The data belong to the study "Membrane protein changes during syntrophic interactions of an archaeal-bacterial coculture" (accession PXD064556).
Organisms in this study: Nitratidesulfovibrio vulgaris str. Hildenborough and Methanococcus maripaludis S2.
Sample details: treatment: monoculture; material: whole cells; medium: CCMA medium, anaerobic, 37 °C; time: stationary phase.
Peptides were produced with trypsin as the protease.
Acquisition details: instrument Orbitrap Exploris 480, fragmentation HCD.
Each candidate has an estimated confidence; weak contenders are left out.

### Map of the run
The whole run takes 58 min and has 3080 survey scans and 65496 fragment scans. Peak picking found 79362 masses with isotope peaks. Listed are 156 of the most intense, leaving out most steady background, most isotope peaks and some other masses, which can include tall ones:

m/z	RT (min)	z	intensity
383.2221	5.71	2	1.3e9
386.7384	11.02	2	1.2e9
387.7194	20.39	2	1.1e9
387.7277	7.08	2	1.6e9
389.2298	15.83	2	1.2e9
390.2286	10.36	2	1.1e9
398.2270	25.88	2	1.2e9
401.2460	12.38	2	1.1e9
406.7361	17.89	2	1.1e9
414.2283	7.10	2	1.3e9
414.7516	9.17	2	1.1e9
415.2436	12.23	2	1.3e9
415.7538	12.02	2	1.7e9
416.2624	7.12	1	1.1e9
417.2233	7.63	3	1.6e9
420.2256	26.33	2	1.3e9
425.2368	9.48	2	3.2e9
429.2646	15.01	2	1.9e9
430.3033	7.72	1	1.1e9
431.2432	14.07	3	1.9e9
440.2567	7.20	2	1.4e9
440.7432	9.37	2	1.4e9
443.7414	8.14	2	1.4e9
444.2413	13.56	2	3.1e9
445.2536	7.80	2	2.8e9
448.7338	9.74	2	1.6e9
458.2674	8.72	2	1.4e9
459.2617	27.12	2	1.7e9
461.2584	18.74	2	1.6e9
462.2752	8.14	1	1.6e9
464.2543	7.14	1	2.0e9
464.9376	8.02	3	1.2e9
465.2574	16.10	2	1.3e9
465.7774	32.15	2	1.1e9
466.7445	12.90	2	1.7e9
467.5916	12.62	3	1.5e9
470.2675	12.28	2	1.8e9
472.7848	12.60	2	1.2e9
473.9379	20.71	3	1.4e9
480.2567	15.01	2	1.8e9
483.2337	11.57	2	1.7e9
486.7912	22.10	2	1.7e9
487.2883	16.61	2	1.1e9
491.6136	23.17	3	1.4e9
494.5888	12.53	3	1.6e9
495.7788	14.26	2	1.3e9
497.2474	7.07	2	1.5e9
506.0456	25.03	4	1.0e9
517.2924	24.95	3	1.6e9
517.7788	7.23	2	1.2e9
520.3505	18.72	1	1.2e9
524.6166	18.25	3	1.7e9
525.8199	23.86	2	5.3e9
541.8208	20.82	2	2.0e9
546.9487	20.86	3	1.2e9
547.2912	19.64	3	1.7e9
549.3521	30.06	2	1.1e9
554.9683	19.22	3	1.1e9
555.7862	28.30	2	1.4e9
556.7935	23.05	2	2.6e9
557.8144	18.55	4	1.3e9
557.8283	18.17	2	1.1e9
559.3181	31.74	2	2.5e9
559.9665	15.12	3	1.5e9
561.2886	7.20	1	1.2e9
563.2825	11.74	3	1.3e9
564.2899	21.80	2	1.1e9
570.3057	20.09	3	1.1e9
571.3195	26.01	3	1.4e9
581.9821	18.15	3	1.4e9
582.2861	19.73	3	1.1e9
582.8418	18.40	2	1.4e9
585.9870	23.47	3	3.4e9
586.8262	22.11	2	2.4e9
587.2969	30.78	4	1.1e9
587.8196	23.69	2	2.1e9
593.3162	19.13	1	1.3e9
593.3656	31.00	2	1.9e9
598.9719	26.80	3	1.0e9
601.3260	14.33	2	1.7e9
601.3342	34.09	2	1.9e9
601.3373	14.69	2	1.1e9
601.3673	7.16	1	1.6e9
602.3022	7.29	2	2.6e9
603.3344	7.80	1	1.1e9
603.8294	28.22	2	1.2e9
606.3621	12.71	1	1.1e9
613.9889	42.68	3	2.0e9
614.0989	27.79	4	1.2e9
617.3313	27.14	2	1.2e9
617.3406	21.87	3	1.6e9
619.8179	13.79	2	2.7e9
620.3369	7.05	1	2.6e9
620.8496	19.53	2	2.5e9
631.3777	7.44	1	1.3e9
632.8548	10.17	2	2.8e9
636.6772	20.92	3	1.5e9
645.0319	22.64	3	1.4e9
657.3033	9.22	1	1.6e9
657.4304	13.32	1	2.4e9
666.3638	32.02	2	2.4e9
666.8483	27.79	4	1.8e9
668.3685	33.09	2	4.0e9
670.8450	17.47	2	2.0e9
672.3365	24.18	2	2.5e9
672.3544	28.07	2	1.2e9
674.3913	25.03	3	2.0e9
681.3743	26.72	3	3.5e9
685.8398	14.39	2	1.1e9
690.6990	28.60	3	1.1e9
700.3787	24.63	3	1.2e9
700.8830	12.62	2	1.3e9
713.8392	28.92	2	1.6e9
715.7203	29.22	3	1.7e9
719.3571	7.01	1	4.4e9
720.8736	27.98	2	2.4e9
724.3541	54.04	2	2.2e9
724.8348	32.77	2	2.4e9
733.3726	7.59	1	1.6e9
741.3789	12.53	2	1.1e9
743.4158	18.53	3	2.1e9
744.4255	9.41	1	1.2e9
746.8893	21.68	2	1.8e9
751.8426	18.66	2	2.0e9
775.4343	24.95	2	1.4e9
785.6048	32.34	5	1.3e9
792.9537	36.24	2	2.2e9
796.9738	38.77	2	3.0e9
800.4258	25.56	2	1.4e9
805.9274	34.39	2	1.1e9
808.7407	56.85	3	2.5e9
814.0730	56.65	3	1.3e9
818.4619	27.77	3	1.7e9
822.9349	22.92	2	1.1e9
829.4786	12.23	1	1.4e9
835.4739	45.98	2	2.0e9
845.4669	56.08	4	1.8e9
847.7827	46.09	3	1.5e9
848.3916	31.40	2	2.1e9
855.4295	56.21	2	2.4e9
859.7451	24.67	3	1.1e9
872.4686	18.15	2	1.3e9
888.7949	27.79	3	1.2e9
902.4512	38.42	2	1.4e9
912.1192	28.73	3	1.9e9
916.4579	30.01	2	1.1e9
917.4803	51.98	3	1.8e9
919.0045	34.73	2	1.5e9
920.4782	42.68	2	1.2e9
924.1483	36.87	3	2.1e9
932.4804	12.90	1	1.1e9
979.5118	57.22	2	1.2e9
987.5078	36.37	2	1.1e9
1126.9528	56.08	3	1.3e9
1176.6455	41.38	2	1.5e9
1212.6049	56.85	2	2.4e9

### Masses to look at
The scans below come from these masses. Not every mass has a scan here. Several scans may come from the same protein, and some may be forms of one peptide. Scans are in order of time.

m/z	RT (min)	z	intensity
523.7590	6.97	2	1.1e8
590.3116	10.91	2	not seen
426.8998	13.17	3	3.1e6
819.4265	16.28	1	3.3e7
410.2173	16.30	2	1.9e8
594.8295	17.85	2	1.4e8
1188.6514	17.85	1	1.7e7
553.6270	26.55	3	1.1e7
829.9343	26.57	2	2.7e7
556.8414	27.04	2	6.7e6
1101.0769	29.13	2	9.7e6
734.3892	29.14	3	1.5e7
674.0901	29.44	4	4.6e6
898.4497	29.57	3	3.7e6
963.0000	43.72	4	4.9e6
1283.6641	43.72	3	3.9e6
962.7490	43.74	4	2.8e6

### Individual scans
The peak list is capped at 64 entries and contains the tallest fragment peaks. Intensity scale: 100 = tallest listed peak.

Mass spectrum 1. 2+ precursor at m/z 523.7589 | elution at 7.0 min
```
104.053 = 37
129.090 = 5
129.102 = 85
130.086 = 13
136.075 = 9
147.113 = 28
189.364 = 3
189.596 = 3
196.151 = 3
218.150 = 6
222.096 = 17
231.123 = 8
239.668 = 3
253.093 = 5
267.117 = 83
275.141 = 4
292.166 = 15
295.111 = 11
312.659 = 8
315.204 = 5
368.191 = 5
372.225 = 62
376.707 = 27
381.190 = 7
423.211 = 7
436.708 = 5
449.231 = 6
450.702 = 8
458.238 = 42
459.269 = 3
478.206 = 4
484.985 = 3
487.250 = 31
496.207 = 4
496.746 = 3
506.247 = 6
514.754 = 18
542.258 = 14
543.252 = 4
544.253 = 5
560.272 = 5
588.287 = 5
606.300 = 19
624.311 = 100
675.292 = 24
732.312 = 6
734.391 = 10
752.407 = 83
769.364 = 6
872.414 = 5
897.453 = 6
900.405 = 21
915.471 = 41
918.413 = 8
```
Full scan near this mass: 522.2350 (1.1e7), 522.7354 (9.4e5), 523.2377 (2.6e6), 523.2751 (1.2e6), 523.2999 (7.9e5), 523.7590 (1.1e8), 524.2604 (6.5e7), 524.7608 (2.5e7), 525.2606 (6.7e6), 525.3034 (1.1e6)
Peptide call: MYKHDGPAK (almost certain)
From: Dihydroxy-acid dehydratase (ilvD, Q6M0F3)
Peak annotations:
```
104.053 = 37 = Imm-M
129.090 = 5 = none
129.102 = 85 = y1-18
130.086 = 13 = y1-17
136.075 = 9 = Imm-Y
147.113 = 28 = y1
189.364 = 3 = none
189.596 = 3 = none
196.151 = 3 = none
218.150 = 6 = y2
222.096 = 17 = none
231.123 = 8 = none
239.668 = 3 = none
253.093 = 5 = int. HD
267.117 = 83 = a2
275.141 = 4 = none
292.166 = 15 = int. YK
295.111 = 11 = b2
312.659 = 8 = y6^2
315.204 = 5 = y3
368.191 = 5 = y7-17^2
372.225 = 62 = y4
376.707 = 27 = y7^2
381.190 = 7 = int. KHD
423.211 = 7 = b3
436.708 = 5 = none
449.231 = 6 = y8-18^2
450.702 = 8 = b8^2
458.238 = 42 = y8^2
459.269 = 3 = none
478.206 = 4 = none
484.985 = 3 = none
487.250 = 31 = y5
496.207 = 4 = none
496.746 = 3 = none
506.247 = 6 = none
514.754 = 18 = parent-18^2
542.258 = 14 = b4-18
543.252 = 4 = none
544.253 = 5 = int. YKHD
560.272 = 5 = none
588.287 = 5 = none
606.300 = 19 = y6-18
624.311 = 100 = y6
675.292 = 24 = b5
732.312 = 6 = b6
734.391 = 10 = y7-18
752.407 = 83 = y7
769.364 = 6 = none
872.414 = 5 = a8
897.453 = 6 = y8-18
900.405 = 21 = b8
915.471 = 41 = y8
918.413 = 8 = none
```

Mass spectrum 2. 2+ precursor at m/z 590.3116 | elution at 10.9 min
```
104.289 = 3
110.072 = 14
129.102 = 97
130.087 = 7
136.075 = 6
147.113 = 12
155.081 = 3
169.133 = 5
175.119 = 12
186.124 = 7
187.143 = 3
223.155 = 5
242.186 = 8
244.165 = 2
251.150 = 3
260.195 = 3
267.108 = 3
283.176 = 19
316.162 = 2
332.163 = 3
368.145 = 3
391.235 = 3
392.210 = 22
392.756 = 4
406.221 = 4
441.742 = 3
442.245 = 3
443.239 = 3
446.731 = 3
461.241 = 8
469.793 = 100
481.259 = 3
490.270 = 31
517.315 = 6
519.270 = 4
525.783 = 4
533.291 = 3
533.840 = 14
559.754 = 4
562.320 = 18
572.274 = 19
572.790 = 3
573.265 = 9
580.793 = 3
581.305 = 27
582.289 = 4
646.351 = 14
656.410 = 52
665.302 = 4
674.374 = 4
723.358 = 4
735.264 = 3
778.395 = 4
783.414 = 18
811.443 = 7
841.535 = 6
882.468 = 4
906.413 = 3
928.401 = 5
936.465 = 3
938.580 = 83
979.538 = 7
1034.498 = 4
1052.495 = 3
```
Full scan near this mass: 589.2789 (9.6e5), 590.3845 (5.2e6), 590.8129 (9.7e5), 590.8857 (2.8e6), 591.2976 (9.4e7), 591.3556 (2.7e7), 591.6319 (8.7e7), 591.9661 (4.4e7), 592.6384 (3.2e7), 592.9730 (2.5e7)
Peptide call: EAPVHETAGLR (almost certain)
From: Dihydroxy-acid dehydratase (ilvD, Q6M0F3)
Peak annotations:
```
104.289 = 3 = none
110.072 = 14 = Imm-H
129.102 = 97 = none
130.087 = 7 = none
136.075 = 6 = none
147.113 = 12 = none
155.081 = 3 = none
169.133 = 5 = none
175.119 = 12 = y1
186.124 = 7 = none
187.143 = 3 = none
223.155 = 5 = none
242.186 = 8 = none
244.165 = 2 = none
251.150 = 3 = none
260.195 = 3 = none
267.108 = 3 = none
283.176 = 19 = none
316.162 = 2 = none
332.163 = 3 = b6^2
368.145 = 3 = none
391.235 = 3 = none
392.210 = 22 = y7^2
392.756 = 4 = none
406.221 = 4 = none
441.742 = 3 = y8^2
442.245 = 3 = y8^2 13C
443.239 = 3 = none
446.731 = 3 = none
461.241 = 8 = none
469.793 = 100 = none
481.259 = 3 = y9-18^2
490.270 = 31 = y9^2
517.315 = 6 = y5
519.270 = 4 = none
525.783 = 4 = y10^2
533.291 = 3 = none
533.840 = 14 = none
559.754 = 4 = none
562.320 = 18 = none
572.274 = 19 = none
572.790 = 3 = none
573.265 = 9 = none
580.793 = 3 = none
581.305 = 27 = parent-18^2
582.289 = 4 = none
646.351 = 14 = y6
656.410 = 52 = none
665.302 = 4 = none
674.374 = 4 = none
723.358 = 4 = none
735.264 = 3 = none
778.395 = 4 = none
783.414 = 18 = y7
811.443 = 7 = none
841.535 = 6 = none
882.468 = 4 = y8
906.413 = 3 = none
928.401 = 5 = none
936.465 = 3 = none
938.580 = 83 = none
979.538 = 7 = y9
1034.498 = 4 = none
1052.495 = 3 = none
```

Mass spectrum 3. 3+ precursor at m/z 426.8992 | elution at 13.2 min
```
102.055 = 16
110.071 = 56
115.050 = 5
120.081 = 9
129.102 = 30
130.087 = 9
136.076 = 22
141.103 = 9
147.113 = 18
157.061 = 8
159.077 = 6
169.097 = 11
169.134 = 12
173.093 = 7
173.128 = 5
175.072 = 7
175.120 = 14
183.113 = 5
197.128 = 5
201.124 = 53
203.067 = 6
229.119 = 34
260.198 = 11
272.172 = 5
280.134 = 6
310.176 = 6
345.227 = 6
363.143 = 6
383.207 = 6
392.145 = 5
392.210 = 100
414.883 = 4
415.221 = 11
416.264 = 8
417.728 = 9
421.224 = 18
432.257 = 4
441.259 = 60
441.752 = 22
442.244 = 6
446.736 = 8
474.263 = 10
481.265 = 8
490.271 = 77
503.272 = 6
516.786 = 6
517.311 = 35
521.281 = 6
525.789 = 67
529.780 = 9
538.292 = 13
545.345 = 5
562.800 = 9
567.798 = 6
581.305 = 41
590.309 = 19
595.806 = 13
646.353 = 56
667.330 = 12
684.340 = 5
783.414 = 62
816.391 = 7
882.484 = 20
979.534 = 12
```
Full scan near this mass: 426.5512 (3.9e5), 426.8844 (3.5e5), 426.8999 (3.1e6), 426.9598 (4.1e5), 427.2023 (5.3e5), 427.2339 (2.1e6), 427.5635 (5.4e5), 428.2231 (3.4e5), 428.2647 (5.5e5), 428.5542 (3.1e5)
Compared with scan 2, the neutral mass is about 99.07 Da heavier. Recurring here: scan 2's y5, y6, y7, y7^2, y8, y9, y9^2 and y10^2.
Peptide call: VEAPVHETAGLR (almost certain)
From: Dihydroxy-acid dehydratase (ilvD, Q6M0F3)
Peak annotations:
```
102.055 = 16 = Imm-E
110.071 = 56 = Imm-H
115.050 = 5 = none
120.081 = 9 = none
129.102 = 30 = none
130.087 = 9 = none
136.076 = 22 = none
141.103 = 9 = int. AP-28
147.113 = 18 = none
157.061 = 8 = none
159.077 = 6 = none
169.097 = 11 = int. AP
169.134 = 12 = int. PV-28
173.093 = 7 = int. TA
173.128 = 5 = none
175.072 = 7 = none
175.120 = 14 = y1
183.113 = 5 = none
197.128 = 5 = int. PV
201.124 = 53 = a2
203.067 = 6 = none
229.119 = 34 = b2
260.198 = 11 = none
272.172 = 5 = none
280.134 = 6 = none
310.176 = 6 = none
345.227 = 6 = y3
363.143 = 6 = none
383.207 = 6 = y7-18^2
392.145 = 5 = none
392.210 = 100 = y7^2
414.883 = 4 = none
415.221 = 11 = none
416.264 = 8 = y4
417.728 = 9 = none
421.224 = 18 = parent-17^3
432.257 = 4 = none
441.259 = 60 = none
441.752 = 22 = none
442.244 = 6 = none
446.736 = 8 = none
474.263 = 10 = none
481.265 = 8 = y9-18^2
490.271 = 77 = y9^2
503.272 = 6 = none
516.786 = 6 = y10-18^2
517.311 = 35 = y5
521.281 = 6 = none
525.789 = 67 = y10^2
529.780 = 9 = none
538.292 = 13 = none
545.345 = 5 = none
562.800 = 9 = none
567.798 = 6 = none
581.305 = 41 = y11-18^2
590.309 = 19 = y11^2
595.806 = 13 = none
646.353 = 56 = y6
667.330 = 12 = none
684.340 = 5 = none
783.414 = 62 = y7
816.391 = 7 = none
882.484 = 20 = y8
979.534 = 12 = y9
```

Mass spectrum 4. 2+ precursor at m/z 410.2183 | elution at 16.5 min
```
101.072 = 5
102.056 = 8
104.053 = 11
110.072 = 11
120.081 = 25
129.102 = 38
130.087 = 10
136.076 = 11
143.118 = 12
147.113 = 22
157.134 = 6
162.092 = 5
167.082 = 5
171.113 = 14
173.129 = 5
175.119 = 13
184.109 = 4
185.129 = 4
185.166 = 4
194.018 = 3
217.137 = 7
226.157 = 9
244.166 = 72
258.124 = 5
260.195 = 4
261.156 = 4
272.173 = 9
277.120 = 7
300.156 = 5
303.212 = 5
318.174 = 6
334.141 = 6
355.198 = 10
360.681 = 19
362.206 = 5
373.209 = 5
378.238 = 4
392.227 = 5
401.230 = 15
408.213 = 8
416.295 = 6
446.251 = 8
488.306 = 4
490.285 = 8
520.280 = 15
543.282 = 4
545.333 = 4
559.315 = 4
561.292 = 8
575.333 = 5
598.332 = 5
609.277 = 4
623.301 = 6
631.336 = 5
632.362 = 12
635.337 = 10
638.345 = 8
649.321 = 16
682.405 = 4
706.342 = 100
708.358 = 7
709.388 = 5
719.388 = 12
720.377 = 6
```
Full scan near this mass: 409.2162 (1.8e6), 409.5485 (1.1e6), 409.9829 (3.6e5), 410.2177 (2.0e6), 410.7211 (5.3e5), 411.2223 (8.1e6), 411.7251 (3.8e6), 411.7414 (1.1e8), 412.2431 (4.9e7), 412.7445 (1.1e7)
Peptide call: LGEFEPK (almost certain)
From: Dihydroxy-acid dehydratase (ilvD, Q6M0F3)
Peak annotations:
```
101.072 = 5 = none
102.056 = 8 = Imm-E
104.053 = 11 = none
110.072 = 11 = none
120.081 = 25 = Imm-F
129.102 = 38 = y1-18
130.087 = 10 = y1-17
136.076 = 11 = none
143.118 = 12 = a2
147.113 = 22 = y1
157.134 = 6 = none
162.092 = 5 = none
167.082 = 5 = none
171.113 = 14 = b2
173.129 = 5 = none
175.119 = 13 = none
184.109 = 4 = none
185.129 = 4 = none
185.166 = 4 = none
194.018 = 3 = none
217.137 = 7 = none
226.157 = 9 = y2-18
244.166 = 72 = y2
258.124 = 5 = none
260.195 = 4 = none
261.156 = 4 = none
272.173 = 9 = none
277.120 = 7 = int. EF
300.156 = 5 = b3
303.212 = 5 = none
318.174 = 6 = none
334.141 = 6 = int. GEF
355.198 = 10 = y3-18
360.681 = 19 = none
362.206 = 5 = none
373.209 = 5 = y3
378.238 = 4 = none
392.227 = 5 = none
401.230 = 15 = none
408.213 = 8 = none
416.295 = 6 = none
446.251 = 8 = none
488.306 = 4 = none
490.285 = 8 = none
520.280 = 15 = y4
543.282 = 4 = none
545.333 = 4 = none
559.315 = 4 = none
561.292 = 8 = none
575.333 = 5 = none
598.332 = 5 = none
609.277 = 4 = none
623.301 = 6 = none
631.336 = 5 = none
632.362 = 12 = none
635.337 = 10 = none
638.345 = 8 = none
649.321 = 16 = y5
682.405 = 4 = none
706.342 = 100 = y6
708.358 = 7 = none
709.388 = 5 = none
719.388 = 12 = none
720.377 = 6 = none
```

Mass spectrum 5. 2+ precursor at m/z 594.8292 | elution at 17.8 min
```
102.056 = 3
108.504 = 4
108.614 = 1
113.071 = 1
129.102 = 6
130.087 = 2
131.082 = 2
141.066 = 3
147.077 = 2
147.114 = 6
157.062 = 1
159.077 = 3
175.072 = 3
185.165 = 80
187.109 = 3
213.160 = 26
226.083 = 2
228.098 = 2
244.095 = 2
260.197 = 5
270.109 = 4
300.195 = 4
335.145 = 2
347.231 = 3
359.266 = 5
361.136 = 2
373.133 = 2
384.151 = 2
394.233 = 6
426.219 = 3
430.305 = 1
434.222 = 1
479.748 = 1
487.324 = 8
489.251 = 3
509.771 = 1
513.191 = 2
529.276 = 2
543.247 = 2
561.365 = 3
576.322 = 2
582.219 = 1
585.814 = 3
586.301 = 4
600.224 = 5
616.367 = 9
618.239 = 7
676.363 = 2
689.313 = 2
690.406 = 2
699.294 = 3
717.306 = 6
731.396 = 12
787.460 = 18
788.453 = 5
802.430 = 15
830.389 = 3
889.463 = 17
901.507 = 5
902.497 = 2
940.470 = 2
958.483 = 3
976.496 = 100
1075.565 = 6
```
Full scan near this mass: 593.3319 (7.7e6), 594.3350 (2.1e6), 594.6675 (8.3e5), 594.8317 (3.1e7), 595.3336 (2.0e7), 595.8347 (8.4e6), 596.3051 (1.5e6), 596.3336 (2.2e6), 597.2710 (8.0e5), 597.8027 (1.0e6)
Peptide call: LVSSADEGAVLK (almost certain)
From: Dihydroxy-acid dehydratase (ilvD, Q6M0F3)
Peak annotations:
```
102.056 = 3 = Imm-E
108.504 = 4 = none
108.614 = 1 = none
113.071 = 1 = none
129.102 = 6 = y1-18
130.087 = 2 = y1-17
131.082 = 2 = none
141.066 = 3 = none
147.077 = 2 = int. SS-28
147.114 = 6 = y1
157.062 = 1 = int. SS-18
159.077 = 3 = none
175.072 = 3 = int. SS
185.165 = 80 = a2
187.109 = 3 = int. VS
213.160 = 26 = b2
226.083 = 2 = none
228.098 = 2 = none
244.095 = 2 = none
260.197 = 5 = y2
270.109 = 4 = none
300.195 = 4 = b3
335.145 = 2 = none
347.231 = 3 = none
359.266 = 5 = y3
361.136 = 2 = int. SSAD
373.133 = 2 = int. ADEG
384.151 = 2 = none
394.233 = 6 = none
426.219 = 3 = none
430.305 = 1 = y4
434.222 = 1 = none
479.748 = 1 = y10-18^2
487.324 = 8 = y5
489.251 = 3 = none
509.771 = 1 = none
513.191 = 2 = none
529.276 = 2 = y11-18^2
543.247 = 2 = none
561.365 = 3 = none
576.322 = 2 = none
582.219 = 1 = none
585.814 = 3 = none
586.301 = 4 = none
600.224 = 5 = none
616.367 = 9 = y6
618.239 = 7 = none
676.363 = 2 = none
689.313 = 2 = none
690.406 = 2 = none
699.294 = 3 = none
717.306 = 6 = none
731.396 = 12 = y7
787.460 = 18 = none
788.453 = 5 = none
802.430 = 15 = y8
830.389 = 3 = b9
889.463 = 17 = y9
901.507 = 5 = none
902.497 = 2 = none
940.470 = 2 = none
958.483 = 3 = y10-18
976.496 = 100 = y10
1075.565 = 6 = y11
```
Further peaks fit a co-eluting peptide: GTENPETISIK/2 at m/z 594.81, with 159.077 b2, 347.231 y3, 561.365 y5, 690.406 y6, 787.460 y7

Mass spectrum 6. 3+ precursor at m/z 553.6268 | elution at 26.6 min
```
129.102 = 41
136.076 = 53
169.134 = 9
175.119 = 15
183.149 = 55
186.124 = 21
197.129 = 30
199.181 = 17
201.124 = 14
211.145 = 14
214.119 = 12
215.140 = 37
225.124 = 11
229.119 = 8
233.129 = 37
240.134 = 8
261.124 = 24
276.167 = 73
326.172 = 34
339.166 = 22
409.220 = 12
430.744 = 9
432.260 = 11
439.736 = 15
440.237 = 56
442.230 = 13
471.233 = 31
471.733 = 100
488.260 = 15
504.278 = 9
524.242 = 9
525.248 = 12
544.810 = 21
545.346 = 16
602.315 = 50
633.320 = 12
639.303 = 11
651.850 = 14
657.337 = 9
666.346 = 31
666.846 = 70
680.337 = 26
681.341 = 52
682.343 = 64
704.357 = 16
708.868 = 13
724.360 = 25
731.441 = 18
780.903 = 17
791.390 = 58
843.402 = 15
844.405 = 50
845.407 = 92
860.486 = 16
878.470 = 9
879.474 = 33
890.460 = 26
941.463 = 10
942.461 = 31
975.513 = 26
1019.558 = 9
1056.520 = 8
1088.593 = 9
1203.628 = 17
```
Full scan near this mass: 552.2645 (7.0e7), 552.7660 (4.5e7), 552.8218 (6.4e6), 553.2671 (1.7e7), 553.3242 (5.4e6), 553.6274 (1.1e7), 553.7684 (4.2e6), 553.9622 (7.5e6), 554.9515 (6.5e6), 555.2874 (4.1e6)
Peptide call: EINVDLDESVIKER (almost certain)
From: Dihydroxy-acid dehydratase (ilvD, Q6M0F3)
Peak annotations:
```
129.102 = 41 = none
136.076 = 53 = none
169.134 = 9 = none
175.119 = 15 = y1
183.149 = 55 = none
186.124 = 21 = none
197.129 = 30 = none
199.181 = 17 = none
201.124 = 14 = none
211.145 = 14 = none
214.119 = 12 = none
215.140 = 37 = a2
225.124 = 11 = b2-18
229.119 = 8 = none
233.129 = 37 = none
240.134 = 8 = none
261.124 = 24 = none
276.167 = 73 = none
326.172 = 34 = none
339.166 = 22 = b3-18
409.220 = 12 = none
430.744 = 9 = y7^2
432.260 = 11 = y3
439.736 = 15 = none
440.237 = 56 = none
442.230 = 13 = int. INVD
471.233 = 31 = none
471.733 = 100 = none
488.260 = 15 = y8^2
504.278 = 9 = none
524.242 = 9 = none
525.248 = 12 = none
544.810 = 21 = y9^2
545.346 = 16 = y4
602.315 = 50 = y10^2
633.320 = 12 = none
639.303 = 11 = none
651.850 = 14 = y11^2
657.337 = 9 = none
666.346 = 31 = b6-18
666.846 = 70 = none
680.337 = 26 = none
681.341 = 52 = none
682.343 = 64 = none
704.357 = 16 = none
708.868 = 13 = y12^2
724.360 = 25 = none
731.441 = 18 = y6
780.903 = 17 = none
791.390 = 58 = none
843.402 = 15 = none
844.405 = 50 = none
845.407 = 92 = none
860.486 = 16 = y7
878.470 = 9 = none
879.474 = 33 = none
890.460 = 26 = none
941.463 = 10 = none
942.461 = 31 = none
975.513 = 26 = y8
1019.558 = 9 = none
1056.520 = 8 = none
1088.593 = 9 = y9
1203.628 = 17 = y10
```

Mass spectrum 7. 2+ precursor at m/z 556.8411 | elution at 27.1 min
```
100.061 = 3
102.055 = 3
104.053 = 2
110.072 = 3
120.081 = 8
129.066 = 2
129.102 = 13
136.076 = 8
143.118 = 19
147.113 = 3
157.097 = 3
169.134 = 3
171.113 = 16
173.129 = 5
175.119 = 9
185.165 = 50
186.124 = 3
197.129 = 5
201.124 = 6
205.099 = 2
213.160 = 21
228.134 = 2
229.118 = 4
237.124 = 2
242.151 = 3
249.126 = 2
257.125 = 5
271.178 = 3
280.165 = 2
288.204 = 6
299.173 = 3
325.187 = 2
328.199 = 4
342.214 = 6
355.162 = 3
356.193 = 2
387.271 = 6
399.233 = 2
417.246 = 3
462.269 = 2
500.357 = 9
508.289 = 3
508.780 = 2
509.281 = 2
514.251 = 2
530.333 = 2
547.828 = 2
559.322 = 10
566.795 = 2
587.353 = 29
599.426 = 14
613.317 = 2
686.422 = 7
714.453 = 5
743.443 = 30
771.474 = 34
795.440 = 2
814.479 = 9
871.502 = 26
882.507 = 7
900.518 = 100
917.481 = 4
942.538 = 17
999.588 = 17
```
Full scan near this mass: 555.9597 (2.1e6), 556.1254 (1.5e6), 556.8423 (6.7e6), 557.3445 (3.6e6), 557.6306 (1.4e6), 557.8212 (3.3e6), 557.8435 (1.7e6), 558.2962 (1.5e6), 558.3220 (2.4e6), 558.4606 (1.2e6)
Peptide call: IVEGDVIVIR (almost certain)
From: Dihydroxy-acid dehydratase (ilvD, Q6M0F3)
Peak annotations:
```
100.061 = 3 = none
102.055 = 3 = Imm-E
104.053 = 2 = none
110.072 = 3 = none
120.081 = 8 = none
129.066 = 2 = none
129.102 = 13 = none
136.076 = 8 = none
143.118 = 19 = none
147.113 = 3 = none
157.097 = 3 = none
169.134 = 3 = none
171.113 = 16 = none
173.129 = 5 = none
175.119 = 9 = y1
185.165 = 50 = a2
186.124 = 3 = none
197.129 = 5 = none
201.124 = 6 = int. VE-28
205.099 = 2 = none
213.160 = 21 = b2
228.134 = 2 = none
229.118 = 4 = int. VE
237.124 = 2 = none
242.151 = 3 = none
249.126 = 2 = none
257.125 = 5 = none
271.178 = 3 = y2-17
280.165 = 2 = none
288.204 = 6 = y2
299.173 = 3 = none
325.187 = 2 = none
328.199 = 4 = none
342.214 = 6 = none
355.162 = 3 = none
356.193 = 2 = none
387.271 = 6 = y3
399.233 = 2 = none
417.246 = 3 = none
462.269 = 2 = none
500.357 = 9 = y4
508.289 = 3 = none
508.780 = 2 = none
509.281 = 2 = none
514.251 = 2 = b5
530.333 = 2 = none
547.828 = 2 = parent-18^2
559.322 = 10 = none
566.795 = 2 = none
587.353 = 29 = none
599.426 = 14 = y5
613.317 = 2 = b6
686.422 = 7 = none
714.453 = 5 = y6
743.443 = 30 = none
771.474 = 34 = y7
795.440 = 2 = none
814.479 = 9 = none
871.502 = 26 = none
882.507 = 7 = y8-18
900.518 = 100 = y8
917.481 = 4 = none
942.538 = 17 = none
999.588 = 17 = y9
```

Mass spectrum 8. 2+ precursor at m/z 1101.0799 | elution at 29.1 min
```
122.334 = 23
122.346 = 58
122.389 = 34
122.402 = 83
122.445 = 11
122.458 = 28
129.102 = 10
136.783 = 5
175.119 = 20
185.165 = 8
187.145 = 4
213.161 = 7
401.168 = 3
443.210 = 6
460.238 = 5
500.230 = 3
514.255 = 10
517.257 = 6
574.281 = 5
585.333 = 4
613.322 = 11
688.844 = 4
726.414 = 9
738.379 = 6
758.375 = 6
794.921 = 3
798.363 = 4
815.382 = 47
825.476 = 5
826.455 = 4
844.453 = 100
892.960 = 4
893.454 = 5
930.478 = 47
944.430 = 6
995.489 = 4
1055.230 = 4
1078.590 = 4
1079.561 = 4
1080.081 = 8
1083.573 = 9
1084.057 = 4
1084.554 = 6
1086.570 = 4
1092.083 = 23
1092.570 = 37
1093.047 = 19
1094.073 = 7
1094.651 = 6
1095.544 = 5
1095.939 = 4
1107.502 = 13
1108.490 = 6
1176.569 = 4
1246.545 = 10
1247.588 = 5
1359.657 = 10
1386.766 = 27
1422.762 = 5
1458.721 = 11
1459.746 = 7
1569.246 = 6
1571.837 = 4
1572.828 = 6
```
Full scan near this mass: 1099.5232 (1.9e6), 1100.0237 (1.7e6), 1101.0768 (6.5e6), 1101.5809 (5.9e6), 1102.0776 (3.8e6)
Relative to scan 7, the neutral mass is about 1088.48 Da heavier. The peaks in common include that scan's b2, b5, b6 and y1.
Peptide call: IVEGDVIVIRYEGPSGGPGMR (almost certain)
From: Dihydroxy-acid dehydratase (ilvD, Q6M0F3)
Peak annotations:
```
122.334 = 23 = none
122.346 = 58 = none
122.389 = 34 = none
122.402 = 83 = none
122.445 = 11 = none
122.458 = 28 = none
129.102 = 10 = none
136.783 = 5 = none
175.119 = 20 = y1
185.165 = 8 = a2
187.145 = 4 = none
213.161 = 7 = b2
401.168 = 3 = int. VEGD
443.210 = 6 = y4-17
460.238 = 5 = y4
500.230 = 3 = y5-17
514.255 = 10 = b5
517.257 = 6 = y5
574.281 = 5 = y6
585.333 = 4 = none
613.322 = 11 = b6
688.844 = 4 = y13^2
726.414 = 9 = b7
738.379 = 6 = y14^2
758.375 = 6 = y8
794.921 = 3 = y15^2
798.363 = 4 = y9-17
815.382 = 47 = y9
825.476 = 5 = b8
826.455 = 4 = none
844.453 = 100 = y16^2
892.960 = 4 = y17-18^2
893.454 = 5 = y17-17^2
930.478 = 47 = y18^2
944.430 = 6 = y10
995.489 = 4 = none
1055.230 = 4 = none
1078.590 = 4 = none
1079.561 = 4 = none
1080.081 = 8 = none
1083.573 = 9 = none
1084.057 = 4 = none
1084.554 = 6 = none
1086.570 = 4 = none
1092.083 = 23 = parent-18^2
1092.570 = 37 = parent-17^2
1093.047 = 19 = none
1094.073 = 7 = none
1094.651 = 6 = b10
1095.544 = 5 = none
1095.939 = 4 = none
1107.502 = 13 = y11
1108.490 = 6 = none
1176.569 = 4 = none
1246.545 = 10 = none
1247.588 = 5 = none
1359.657 = 10 = y13-17
1386.766 = 27 = b12
1422.762 = 5 = none
1458.721 = 11 = y14-17
1459.746 = 7 = none
1569.246 = 6 = none
1571.837 = 4 = none
1572.828 = 6 = none
```

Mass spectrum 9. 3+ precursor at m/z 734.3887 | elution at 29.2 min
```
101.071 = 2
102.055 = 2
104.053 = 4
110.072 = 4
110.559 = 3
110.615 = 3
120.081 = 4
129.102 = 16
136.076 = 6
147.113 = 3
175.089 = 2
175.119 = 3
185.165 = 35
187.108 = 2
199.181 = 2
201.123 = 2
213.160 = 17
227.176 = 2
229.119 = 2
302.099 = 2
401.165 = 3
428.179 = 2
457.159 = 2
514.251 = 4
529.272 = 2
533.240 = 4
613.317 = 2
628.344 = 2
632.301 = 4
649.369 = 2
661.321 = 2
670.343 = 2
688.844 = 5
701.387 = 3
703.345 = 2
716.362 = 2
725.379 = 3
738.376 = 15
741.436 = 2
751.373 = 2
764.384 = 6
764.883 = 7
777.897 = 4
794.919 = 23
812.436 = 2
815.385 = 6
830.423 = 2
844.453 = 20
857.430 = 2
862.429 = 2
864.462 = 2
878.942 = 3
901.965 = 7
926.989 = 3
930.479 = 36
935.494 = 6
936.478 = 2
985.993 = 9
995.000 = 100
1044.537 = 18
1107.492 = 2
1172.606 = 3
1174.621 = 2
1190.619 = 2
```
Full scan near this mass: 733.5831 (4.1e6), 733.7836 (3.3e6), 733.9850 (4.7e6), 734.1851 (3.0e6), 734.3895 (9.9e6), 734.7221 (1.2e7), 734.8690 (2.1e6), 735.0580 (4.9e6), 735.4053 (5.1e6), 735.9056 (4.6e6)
The same neutral mass as scan 8, in a different charge state and at about the same time. Shared peaks include scan 8's y1, y9, y11, y13^2, y14^2, y15^2, y16^2 and y18^2.
Peptide call: IVEGDVIVIRYEGPSGGPGMR (almost certain)
From: Dihydroxy-acid dehydratase (ilvD, Q6M0F3)
Peak annotations:
```
101.071 = 2 = none
102.055 = 2 = Imm-E
104.053 = 4 = Imm-M
110.072 = 4 = none
110.559 = 3 = none
110.615 = 3 = none
120.081 = 4 = none
129.102 = 16 = none
136.076 = 6 = Imm-Y
147.113 = 3 = none
175.089 = 2 = none
175.119 = 3 = y1
185.165 = 35 = a2
187.108 = 2 = none
199.181 = 2 = none
201.123 = 2 = int. VE-28
213.160 = 17 = b2
227.176 = 2 = none
229.119 = 2 = int. VE
302.099 = 2 = int. EGD
401.165 = 3 = int. VEGD
428.179 = 2 = none
457.159 = 2 = none
514.251 = 4 = b5
529.272 = 2 = none
533.240 = 4 = none
613.317 = 2 = b6
628.344 = 2 = none
632.301 = 4 = y12^2
649.369 = 2 = none
661.321 = 2 = none
670.343 = 2 = none
688.844 = 5 = y13^2
701.387 = 3 = none
703.345 = 2 = none
716.362 = 2 = none
725.379 = 3 = none
738.376 = 15 = y14^2
741.436 = 2 = none
751.373 = 2 = none
764.384 = 6 = none
764.883 = 7 = none
777.897 = 4 = none
794.919 = 23 = y15^2
812.436 = 2 = none
815.385 = 6 = y9
830.423 = 2 = none
844.453 = 20 = y16^2
857.430 = 2 = none
862.429 = 2 = none
864.462 = 2 = none
878.942 = 3 = none
901.965 = 7 = y17^2
926.989 = 3 = none
930.479 = 36 = y18^2
935.494 = 6 = none
936.478 = 2 = none
985.993 = 9 = y19-18^2
995.000 = 100 = y19^2
1044.537 = 18 = y20^2
1107.492 = 2 = y11
1172.606 = 3 = none
1174.621 = 2 = none
1190.619 = 2 = none
```

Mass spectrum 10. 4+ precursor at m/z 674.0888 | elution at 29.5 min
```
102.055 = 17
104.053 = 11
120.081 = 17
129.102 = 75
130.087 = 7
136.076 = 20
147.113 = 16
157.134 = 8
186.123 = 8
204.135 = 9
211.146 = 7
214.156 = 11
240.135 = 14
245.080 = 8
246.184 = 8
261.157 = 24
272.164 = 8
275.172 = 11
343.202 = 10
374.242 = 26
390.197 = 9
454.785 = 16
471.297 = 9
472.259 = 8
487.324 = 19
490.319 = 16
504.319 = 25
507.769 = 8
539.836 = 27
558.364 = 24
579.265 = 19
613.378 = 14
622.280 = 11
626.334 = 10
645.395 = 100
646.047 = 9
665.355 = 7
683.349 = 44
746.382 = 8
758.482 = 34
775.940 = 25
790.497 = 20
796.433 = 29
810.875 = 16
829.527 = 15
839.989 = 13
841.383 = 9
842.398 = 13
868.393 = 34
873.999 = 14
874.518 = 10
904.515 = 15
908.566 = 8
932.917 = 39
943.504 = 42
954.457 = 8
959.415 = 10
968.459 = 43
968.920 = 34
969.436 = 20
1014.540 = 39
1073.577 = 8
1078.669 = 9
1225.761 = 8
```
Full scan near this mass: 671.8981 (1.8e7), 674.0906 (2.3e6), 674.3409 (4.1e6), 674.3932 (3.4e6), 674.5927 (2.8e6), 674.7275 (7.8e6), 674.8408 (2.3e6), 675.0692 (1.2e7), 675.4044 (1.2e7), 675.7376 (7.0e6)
Peptide call: MYKHDGPAKVYNSEDEAISAILGGK (highly likely)
From: Dihydroxy-acid dehydratase (ilvD, Q6M0F3)
Peak annotations:
```
102.055 = 17 = Imm-E
104.053 = 11 = Imm-M
120.081 = 17 = none
129.102 = 75 = y1-18
130.087 = 7 = y1-17
136.076 = 20 = Imm-Y
147.113 = 16 = y1
157.134 = 8 = none
186.123 = 8 = y2-18
204.135 = 9 = y2
211.146 = 7 = none
214.156 = 11 = none
240.135 = 14 = none
245.080 = 8 = none
246.184 = 8 = none
261.157 = 24 = y3
272.164 = 8 = none
275.172 = 11 = none
343.202 = 10 = int. AISA
374.242 = 26 = y4
390.197 = 9 = none
454.785 = 16 = none
471.297 = 9 = none
472.259 = 8 = none
487.324 = 19 = y5
490.319 = 16 = none
504.319 = 25 = none
507.769 = 8 = none
539.836 = 27 = none
558.364 = 24 = y6
579.265 = 19 = b15^3
613.378 = 14 = none
622.280 = 11 = b16^3
626.334 = 10 = none
645.395 = 100 = y7
646.047 = 9 = none
665.355 = 7 = none
683.349 = 44 = none
746.382 = 8 = none
758.482 = 34 = y8
775.940 = 25 = none
790.497 = 20 = none
796.433 = 29 = none
810.875 = 16 = b14^2
829.527 = 15 = none
839.989 = 13 = none
841.383 = 9 = none
842.398 = 13 = none
868.393 = 34 = b15^2
873.999 = 14 = none
874.518 = 10 = none
904.515 = 15 = none
908.566 = 8 = none
932.917 = 39 = b16^2
943.504 = 42 = none
954.457 = 8 = none
959.415 = 10 = none
968.459 = 43 = none
968.920 = 34 = none
969.436 = 20 = none
1014.540 = 39 = none
1073.577 = 8 = none
1078.669 = 9 = none
1225.761 = 8 = none
```

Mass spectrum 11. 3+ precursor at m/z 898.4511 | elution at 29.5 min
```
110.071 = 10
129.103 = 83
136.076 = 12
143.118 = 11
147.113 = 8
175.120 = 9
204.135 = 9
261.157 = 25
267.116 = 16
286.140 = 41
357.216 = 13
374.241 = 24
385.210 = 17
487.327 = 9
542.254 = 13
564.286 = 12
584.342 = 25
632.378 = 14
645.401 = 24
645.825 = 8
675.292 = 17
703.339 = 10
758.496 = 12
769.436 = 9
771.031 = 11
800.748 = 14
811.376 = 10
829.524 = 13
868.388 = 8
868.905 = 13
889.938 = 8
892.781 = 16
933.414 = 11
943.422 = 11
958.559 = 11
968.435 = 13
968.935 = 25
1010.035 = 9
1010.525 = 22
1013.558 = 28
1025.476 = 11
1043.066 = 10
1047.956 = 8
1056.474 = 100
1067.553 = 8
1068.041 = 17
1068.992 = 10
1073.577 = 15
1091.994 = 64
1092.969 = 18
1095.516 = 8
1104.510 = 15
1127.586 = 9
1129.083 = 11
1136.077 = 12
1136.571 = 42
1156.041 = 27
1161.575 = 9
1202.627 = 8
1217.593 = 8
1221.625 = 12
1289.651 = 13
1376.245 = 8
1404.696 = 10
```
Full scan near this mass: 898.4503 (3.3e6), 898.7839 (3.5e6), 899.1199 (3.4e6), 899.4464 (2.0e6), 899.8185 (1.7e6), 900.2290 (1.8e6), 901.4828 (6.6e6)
Same neutral mass as scan 10, at another charge and at about the same time. The peaks in common include scan 10's b15^2, y1, y2, y3, y4, y5 and y7.
Peptide call: MYKHDGPAKVYNSEDEAISAILGGK (almost certain)
From: Dihydroxy-acid dehydratase (ilvD, Q6M0F3)
Peak annotations:
```
110.071 = 10 = Imm-H
129.103 = 83 = y1-18
136.076 = 12 = Imm-Y
143.118 = 11 = none
147.113 = 8 = y1
175.120 = 9 = none
204.135 = 9 = y2
261.157 = 25 = y3
267.116 = 16 = a2
286.140 = 41 = none
357.216 = 13 = y4-17
374.241 = 24 = y4
385.210 = 17 = none
487.327 = 9 = y5
542.254 = 13 = b4-18
564.286 = 12 = b10^2
584.342 = 25 = none
632.378 = 14 = none
645.401 = 24 = y7
645.825 = 8 = b11^2
675.292 = 17 = b5
703.339 = 10 = none
758.496 = 12 = none
769.436 = 9 = none
771.031 = 11 = none
800.748 = 14 = none
811.376 = 10 = none
829.524 = 13 = y9
868.388 = 8 = b15^2
868.905 = 13 = none
889.938 = 8 = none
892.781 = 16 = parent-17^3
933.414 = 11 = none
943.422 = 11 = none
958.559 = 11 = y10
968.435 = 13 = b17^2
968.935 = 25 = b17^2 13C
1010.035 = 9 = y20^2
1010.525 = 22 = none
1013.558 = 28 = none
1025.476 = 11 = none
1043.066 = 10 = none
1047.956 = 8 = none
1056.474 = 100 = none
1067.553 = 8 = y21^2
1068.041 = 17 = none
1068.992 = 10 = none
1073.577 = 15 = y11
1091.994 = 64 = none
1092.969 = 18 = none
1095.516 = 8 = b20-17^2
1104.510 = 15 = none
1127.586 = 9 = b10
1129.083 = 11 = none
1136.077 = 12 = y22^2
1136.571 = 42 = none
1156.041 = 27 = none
1161.575 = 9 = none
1202.627 = 8 = y12
1217.593 = 8 = none
1221.625 = 12 = none
1289.651 = 13 = y13
1376.245 = 8 = none
1404.696 = 10 = b12
```

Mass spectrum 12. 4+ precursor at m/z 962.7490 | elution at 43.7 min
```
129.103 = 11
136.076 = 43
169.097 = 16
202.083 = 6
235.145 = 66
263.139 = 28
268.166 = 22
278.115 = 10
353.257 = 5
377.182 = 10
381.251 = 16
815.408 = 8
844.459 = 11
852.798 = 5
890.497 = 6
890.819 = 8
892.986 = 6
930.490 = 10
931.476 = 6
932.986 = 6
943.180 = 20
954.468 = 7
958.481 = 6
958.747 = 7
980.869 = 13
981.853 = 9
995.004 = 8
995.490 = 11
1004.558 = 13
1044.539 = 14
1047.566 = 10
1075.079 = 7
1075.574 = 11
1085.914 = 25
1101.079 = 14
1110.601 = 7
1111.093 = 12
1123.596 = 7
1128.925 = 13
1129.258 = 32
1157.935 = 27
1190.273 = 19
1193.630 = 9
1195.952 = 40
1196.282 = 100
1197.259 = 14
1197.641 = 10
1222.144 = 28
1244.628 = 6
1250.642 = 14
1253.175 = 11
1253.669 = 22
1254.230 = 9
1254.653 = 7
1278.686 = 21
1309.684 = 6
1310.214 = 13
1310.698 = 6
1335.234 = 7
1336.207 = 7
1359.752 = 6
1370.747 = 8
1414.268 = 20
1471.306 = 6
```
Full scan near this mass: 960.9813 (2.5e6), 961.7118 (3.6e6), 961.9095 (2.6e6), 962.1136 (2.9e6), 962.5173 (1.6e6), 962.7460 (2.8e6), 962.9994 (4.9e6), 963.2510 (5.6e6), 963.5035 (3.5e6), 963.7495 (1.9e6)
Peptide call: VYNSEDEAISAILGGKIVEGDVIVIRYEGPSGGPGMR (almost certain)
From: Dihydroxy-acid dehydratase (ilvD, Q6M0F3)
Peak annotations:
```
129.103 = 11 = none
136.076 = 43 = Imm-Y
169.097 = 16 = none
202.083 = 6 = int. NS
235.145 = 66 = a2
263.139 = 28 = b2
268.166 = 22 = none
278.115 = 10 = int. YN
353.257 = 5 = none
377.182 = 10 = b3
381.251 = 16 = none
815.408 = 8 = b16-18^2
844.459 = 11 = y16^2
852.798 = 5 = y25^3
890.497 = 6 = y26^3
890.819 = 8 = none
892.986 = 6 = none
930.490 = 10 = b18^2
931.476 = 6 = none
932.986 = 6 = none
943.180 = 20 = y28^3
954.468 = 7 = none
958.481 = 6 = parent-17^4
958.747 = 7 = none
980.869 = 13 = y29^3
981.853 = 9 = none
995.004 = 8 = b19^2
995.490 = 11 = none
1004.558 = 13 = y30^3
1044.539 = 14 = y20^2
1047.566 = 10 = y31^3
1075.079 = 7 = none
1075.574 = 11 = none
1085.914 = 25 = y32^3
1101.079 = 14 = y21^2
1110.601 = 7 = none
1111.093 = 12 = none
1123.596 = 7 = none
1128.925 = 13 = y33^3
1129.258 = 32 = y33^3 13C
1157.935 = 27 = y34^3
1190.273 = 19 = none
1193.630 = 9 = y23^2
1195.952 = 40 = y35^3
1196.282 = 100 = y35^3 13C
1197.259 = 14 = none
1197.641 = 10 = none
1222.144 = 28 = y24^2
1244.628 = 6 = none
1250.642 = 14 = none
1253.175 = 11 = none
1253.669 = 22 = none
1254.230 = 9 = none
1254.653 = 7 = none
1278.686 = 21 = y25^2
1309.684 = 6 = none
1310.214 = 13 = none
1310.698 = 6 = none
1335.234 = 7 = y26^2
1336.207 = 7 = none
1359.752 = 6 = none
1370.747 = 8 = y27^2
1414.268 = 20 = y28^2
1471.306 = 6 = none
```

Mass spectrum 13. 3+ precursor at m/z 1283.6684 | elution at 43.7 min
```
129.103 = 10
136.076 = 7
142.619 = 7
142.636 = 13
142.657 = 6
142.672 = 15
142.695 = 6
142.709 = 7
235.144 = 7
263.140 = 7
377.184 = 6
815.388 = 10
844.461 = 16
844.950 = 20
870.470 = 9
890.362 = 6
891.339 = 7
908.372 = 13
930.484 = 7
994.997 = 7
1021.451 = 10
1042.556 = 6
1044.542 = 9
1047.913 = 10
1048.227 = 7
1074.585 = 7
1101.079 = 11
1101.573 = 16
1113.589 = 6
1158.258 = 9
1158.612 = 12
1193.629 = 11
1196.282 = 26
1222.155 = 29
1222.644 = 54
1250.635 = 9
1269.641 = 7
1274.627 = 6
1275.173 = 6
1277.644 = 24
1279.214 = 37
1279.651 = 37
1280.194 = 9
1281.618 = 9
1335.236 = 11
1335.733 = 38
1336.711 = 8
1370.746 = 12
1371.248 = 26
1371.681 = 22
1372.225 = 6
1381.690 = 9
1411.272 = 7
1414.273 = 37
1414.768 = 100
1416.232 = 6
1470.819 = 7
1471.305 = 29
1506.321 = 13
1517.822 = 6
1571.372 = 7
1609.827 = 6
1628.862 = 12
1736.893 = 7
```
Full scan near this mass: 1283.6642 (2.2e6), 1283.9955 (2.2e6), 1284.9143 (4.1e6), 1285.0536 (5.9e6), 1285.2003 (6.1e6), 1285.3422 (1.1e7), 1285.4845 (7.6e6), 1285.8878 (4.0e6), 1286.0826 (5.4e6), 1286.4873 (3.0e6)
Peptide call: VYNSEDEAISAILGGKIVEGDVIVIRYEGPSGGPGMR with an M+1 precursor (highly likely)
From: Dihydroxy-acid dehydratase (ilvD, Q6M0F3)
Peak annotations:
```
129.103 = 10 = none
136.076 = 7 = Imm-Y
142.619 = 7 = none
142.636 = 13 = none
142.657 = 6 = none
142.672 = 15 = none
142.695 = 6 = none
142.709 = 7 = none
235.144 = 7 = a2
263.140 = 7 = b2
377.184 = 6 = b3
815.388 = 10 = y9
844.461 = 16 = y16^2
844.950 = 20 = none
870.470 = 9 = none
890.362 = 6 = b8-18
891.339 = 7 = b8-17
908.372 = 13 = b8
930.484 = 7 = b18^2
994.997 = 7 = b19^2
1021.451 = 10 = b9
1042.556 = 6 = none
1044.542 = 9 = y20^2
1047.913 = 10 = none
1048.227 = 7 = none
1074.585 = 7 = none
1101.079 = 11 = y21^2
1101.573 = 16 = y21^2 13C
1113.589 = 6 = none
1158.258 = 9 = none
1158.612 = 12 = none
1193.629 = 11 = y23^2
1196.282 = 26 = none
1222.155 = 29 = y24^2
1222.644 = 54 = none
1250.635 = 9 = none
1269.641 = 7 = none
1274.627 = 6 = none
1275.173 = 6 = none
1277.644 = 24 = parent-17^3
1279.214 = 37 = none
1279.651 = 37 = none
1280.194 = 9 = none
1281.618 = 9 = none
1335.236 = 11 = y26^2
1335.733 = 38 = y26^2 13C
1336.711 = 8 = none
1370.746 = 12 = y27^2
1371.248 = 26 = b26^2
1371.681 = 22 = none
1372.225 = 6 = none
1381.690 = 9 = none
1411.272 = 7 = none
1414.273 = 37 = y28^2
1414.768 = 100 = y28^2 13C
1416.232 = 6 = none
1470.819 = 7 = y29^2
1471.305 = 29 = none
1506.321 = 13 = y30^2
1517.822 = 6 = none
1571.372 = 7 = none
1609.827 = 6 = none
1628.862 = 12 = b31-18^2
1736.893 = 7 = none
```

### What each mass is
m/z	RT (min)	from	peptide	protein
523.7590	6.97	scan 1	MYKHDGPAK	ilvD
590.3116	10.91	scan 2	EAPVHETAGLR	ilvD
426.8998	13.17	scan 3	VEAPVHETAGLR	ilvD
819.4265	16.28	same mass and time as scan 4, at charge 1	LGEFEPK	ilvD
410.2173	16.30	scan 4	LGEFEPK	ilvD
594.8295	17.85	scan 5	LVSSADEGAVLK	ilvD
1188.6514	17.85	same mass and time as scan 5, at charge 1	LVSSADEGAVLK	ilvD
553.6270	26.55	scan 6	EINVDLDESVIKER	ilvD
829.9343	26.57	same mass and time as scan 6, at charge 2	EINVDLDESVIKER	ilvD
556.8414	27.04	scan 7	IVEGDVIVIR	ilvD
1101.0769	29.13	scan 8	IVEGDVIVIRYEGPSGGPGMR	ilvD
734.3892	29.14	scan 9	IVEGDVIVIRYEGPSGGPGMR	ilvD
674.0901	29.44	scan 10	MYKHDGPAKVYNSEDEAISAILGGK	ilvD
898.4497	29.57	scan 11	MYKHDGPAKVYNSEDEAISAILGGK	ilvD
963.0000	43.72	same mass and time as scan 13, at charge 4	VYNSEDEAISAILGGKIVEGDVIVIRYEGPSGGPGMR with an M+1 precursor	ilvD
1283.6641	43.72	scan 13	VYNSEDEAISAILGGKIVEGDVIVIRYEGPSGGPGMR with an M+1 precursor	ilvD
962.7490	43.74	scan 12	VYNSEDEAISAILGGKIVEGDVIVIRYEGPSGGPGMR	ilvD

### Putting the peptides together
- Scans 1, 2, 3, 4, 5, 6, 7, 8, 9, 10, 11, 12 and 13: 10 peptides of Dihydroxy-acid dehydratase (ilvD, Q6M0F3). These scans cover residues 361-372, 394-439, 504-517, 521-527 and 539-550 of its 550 residues.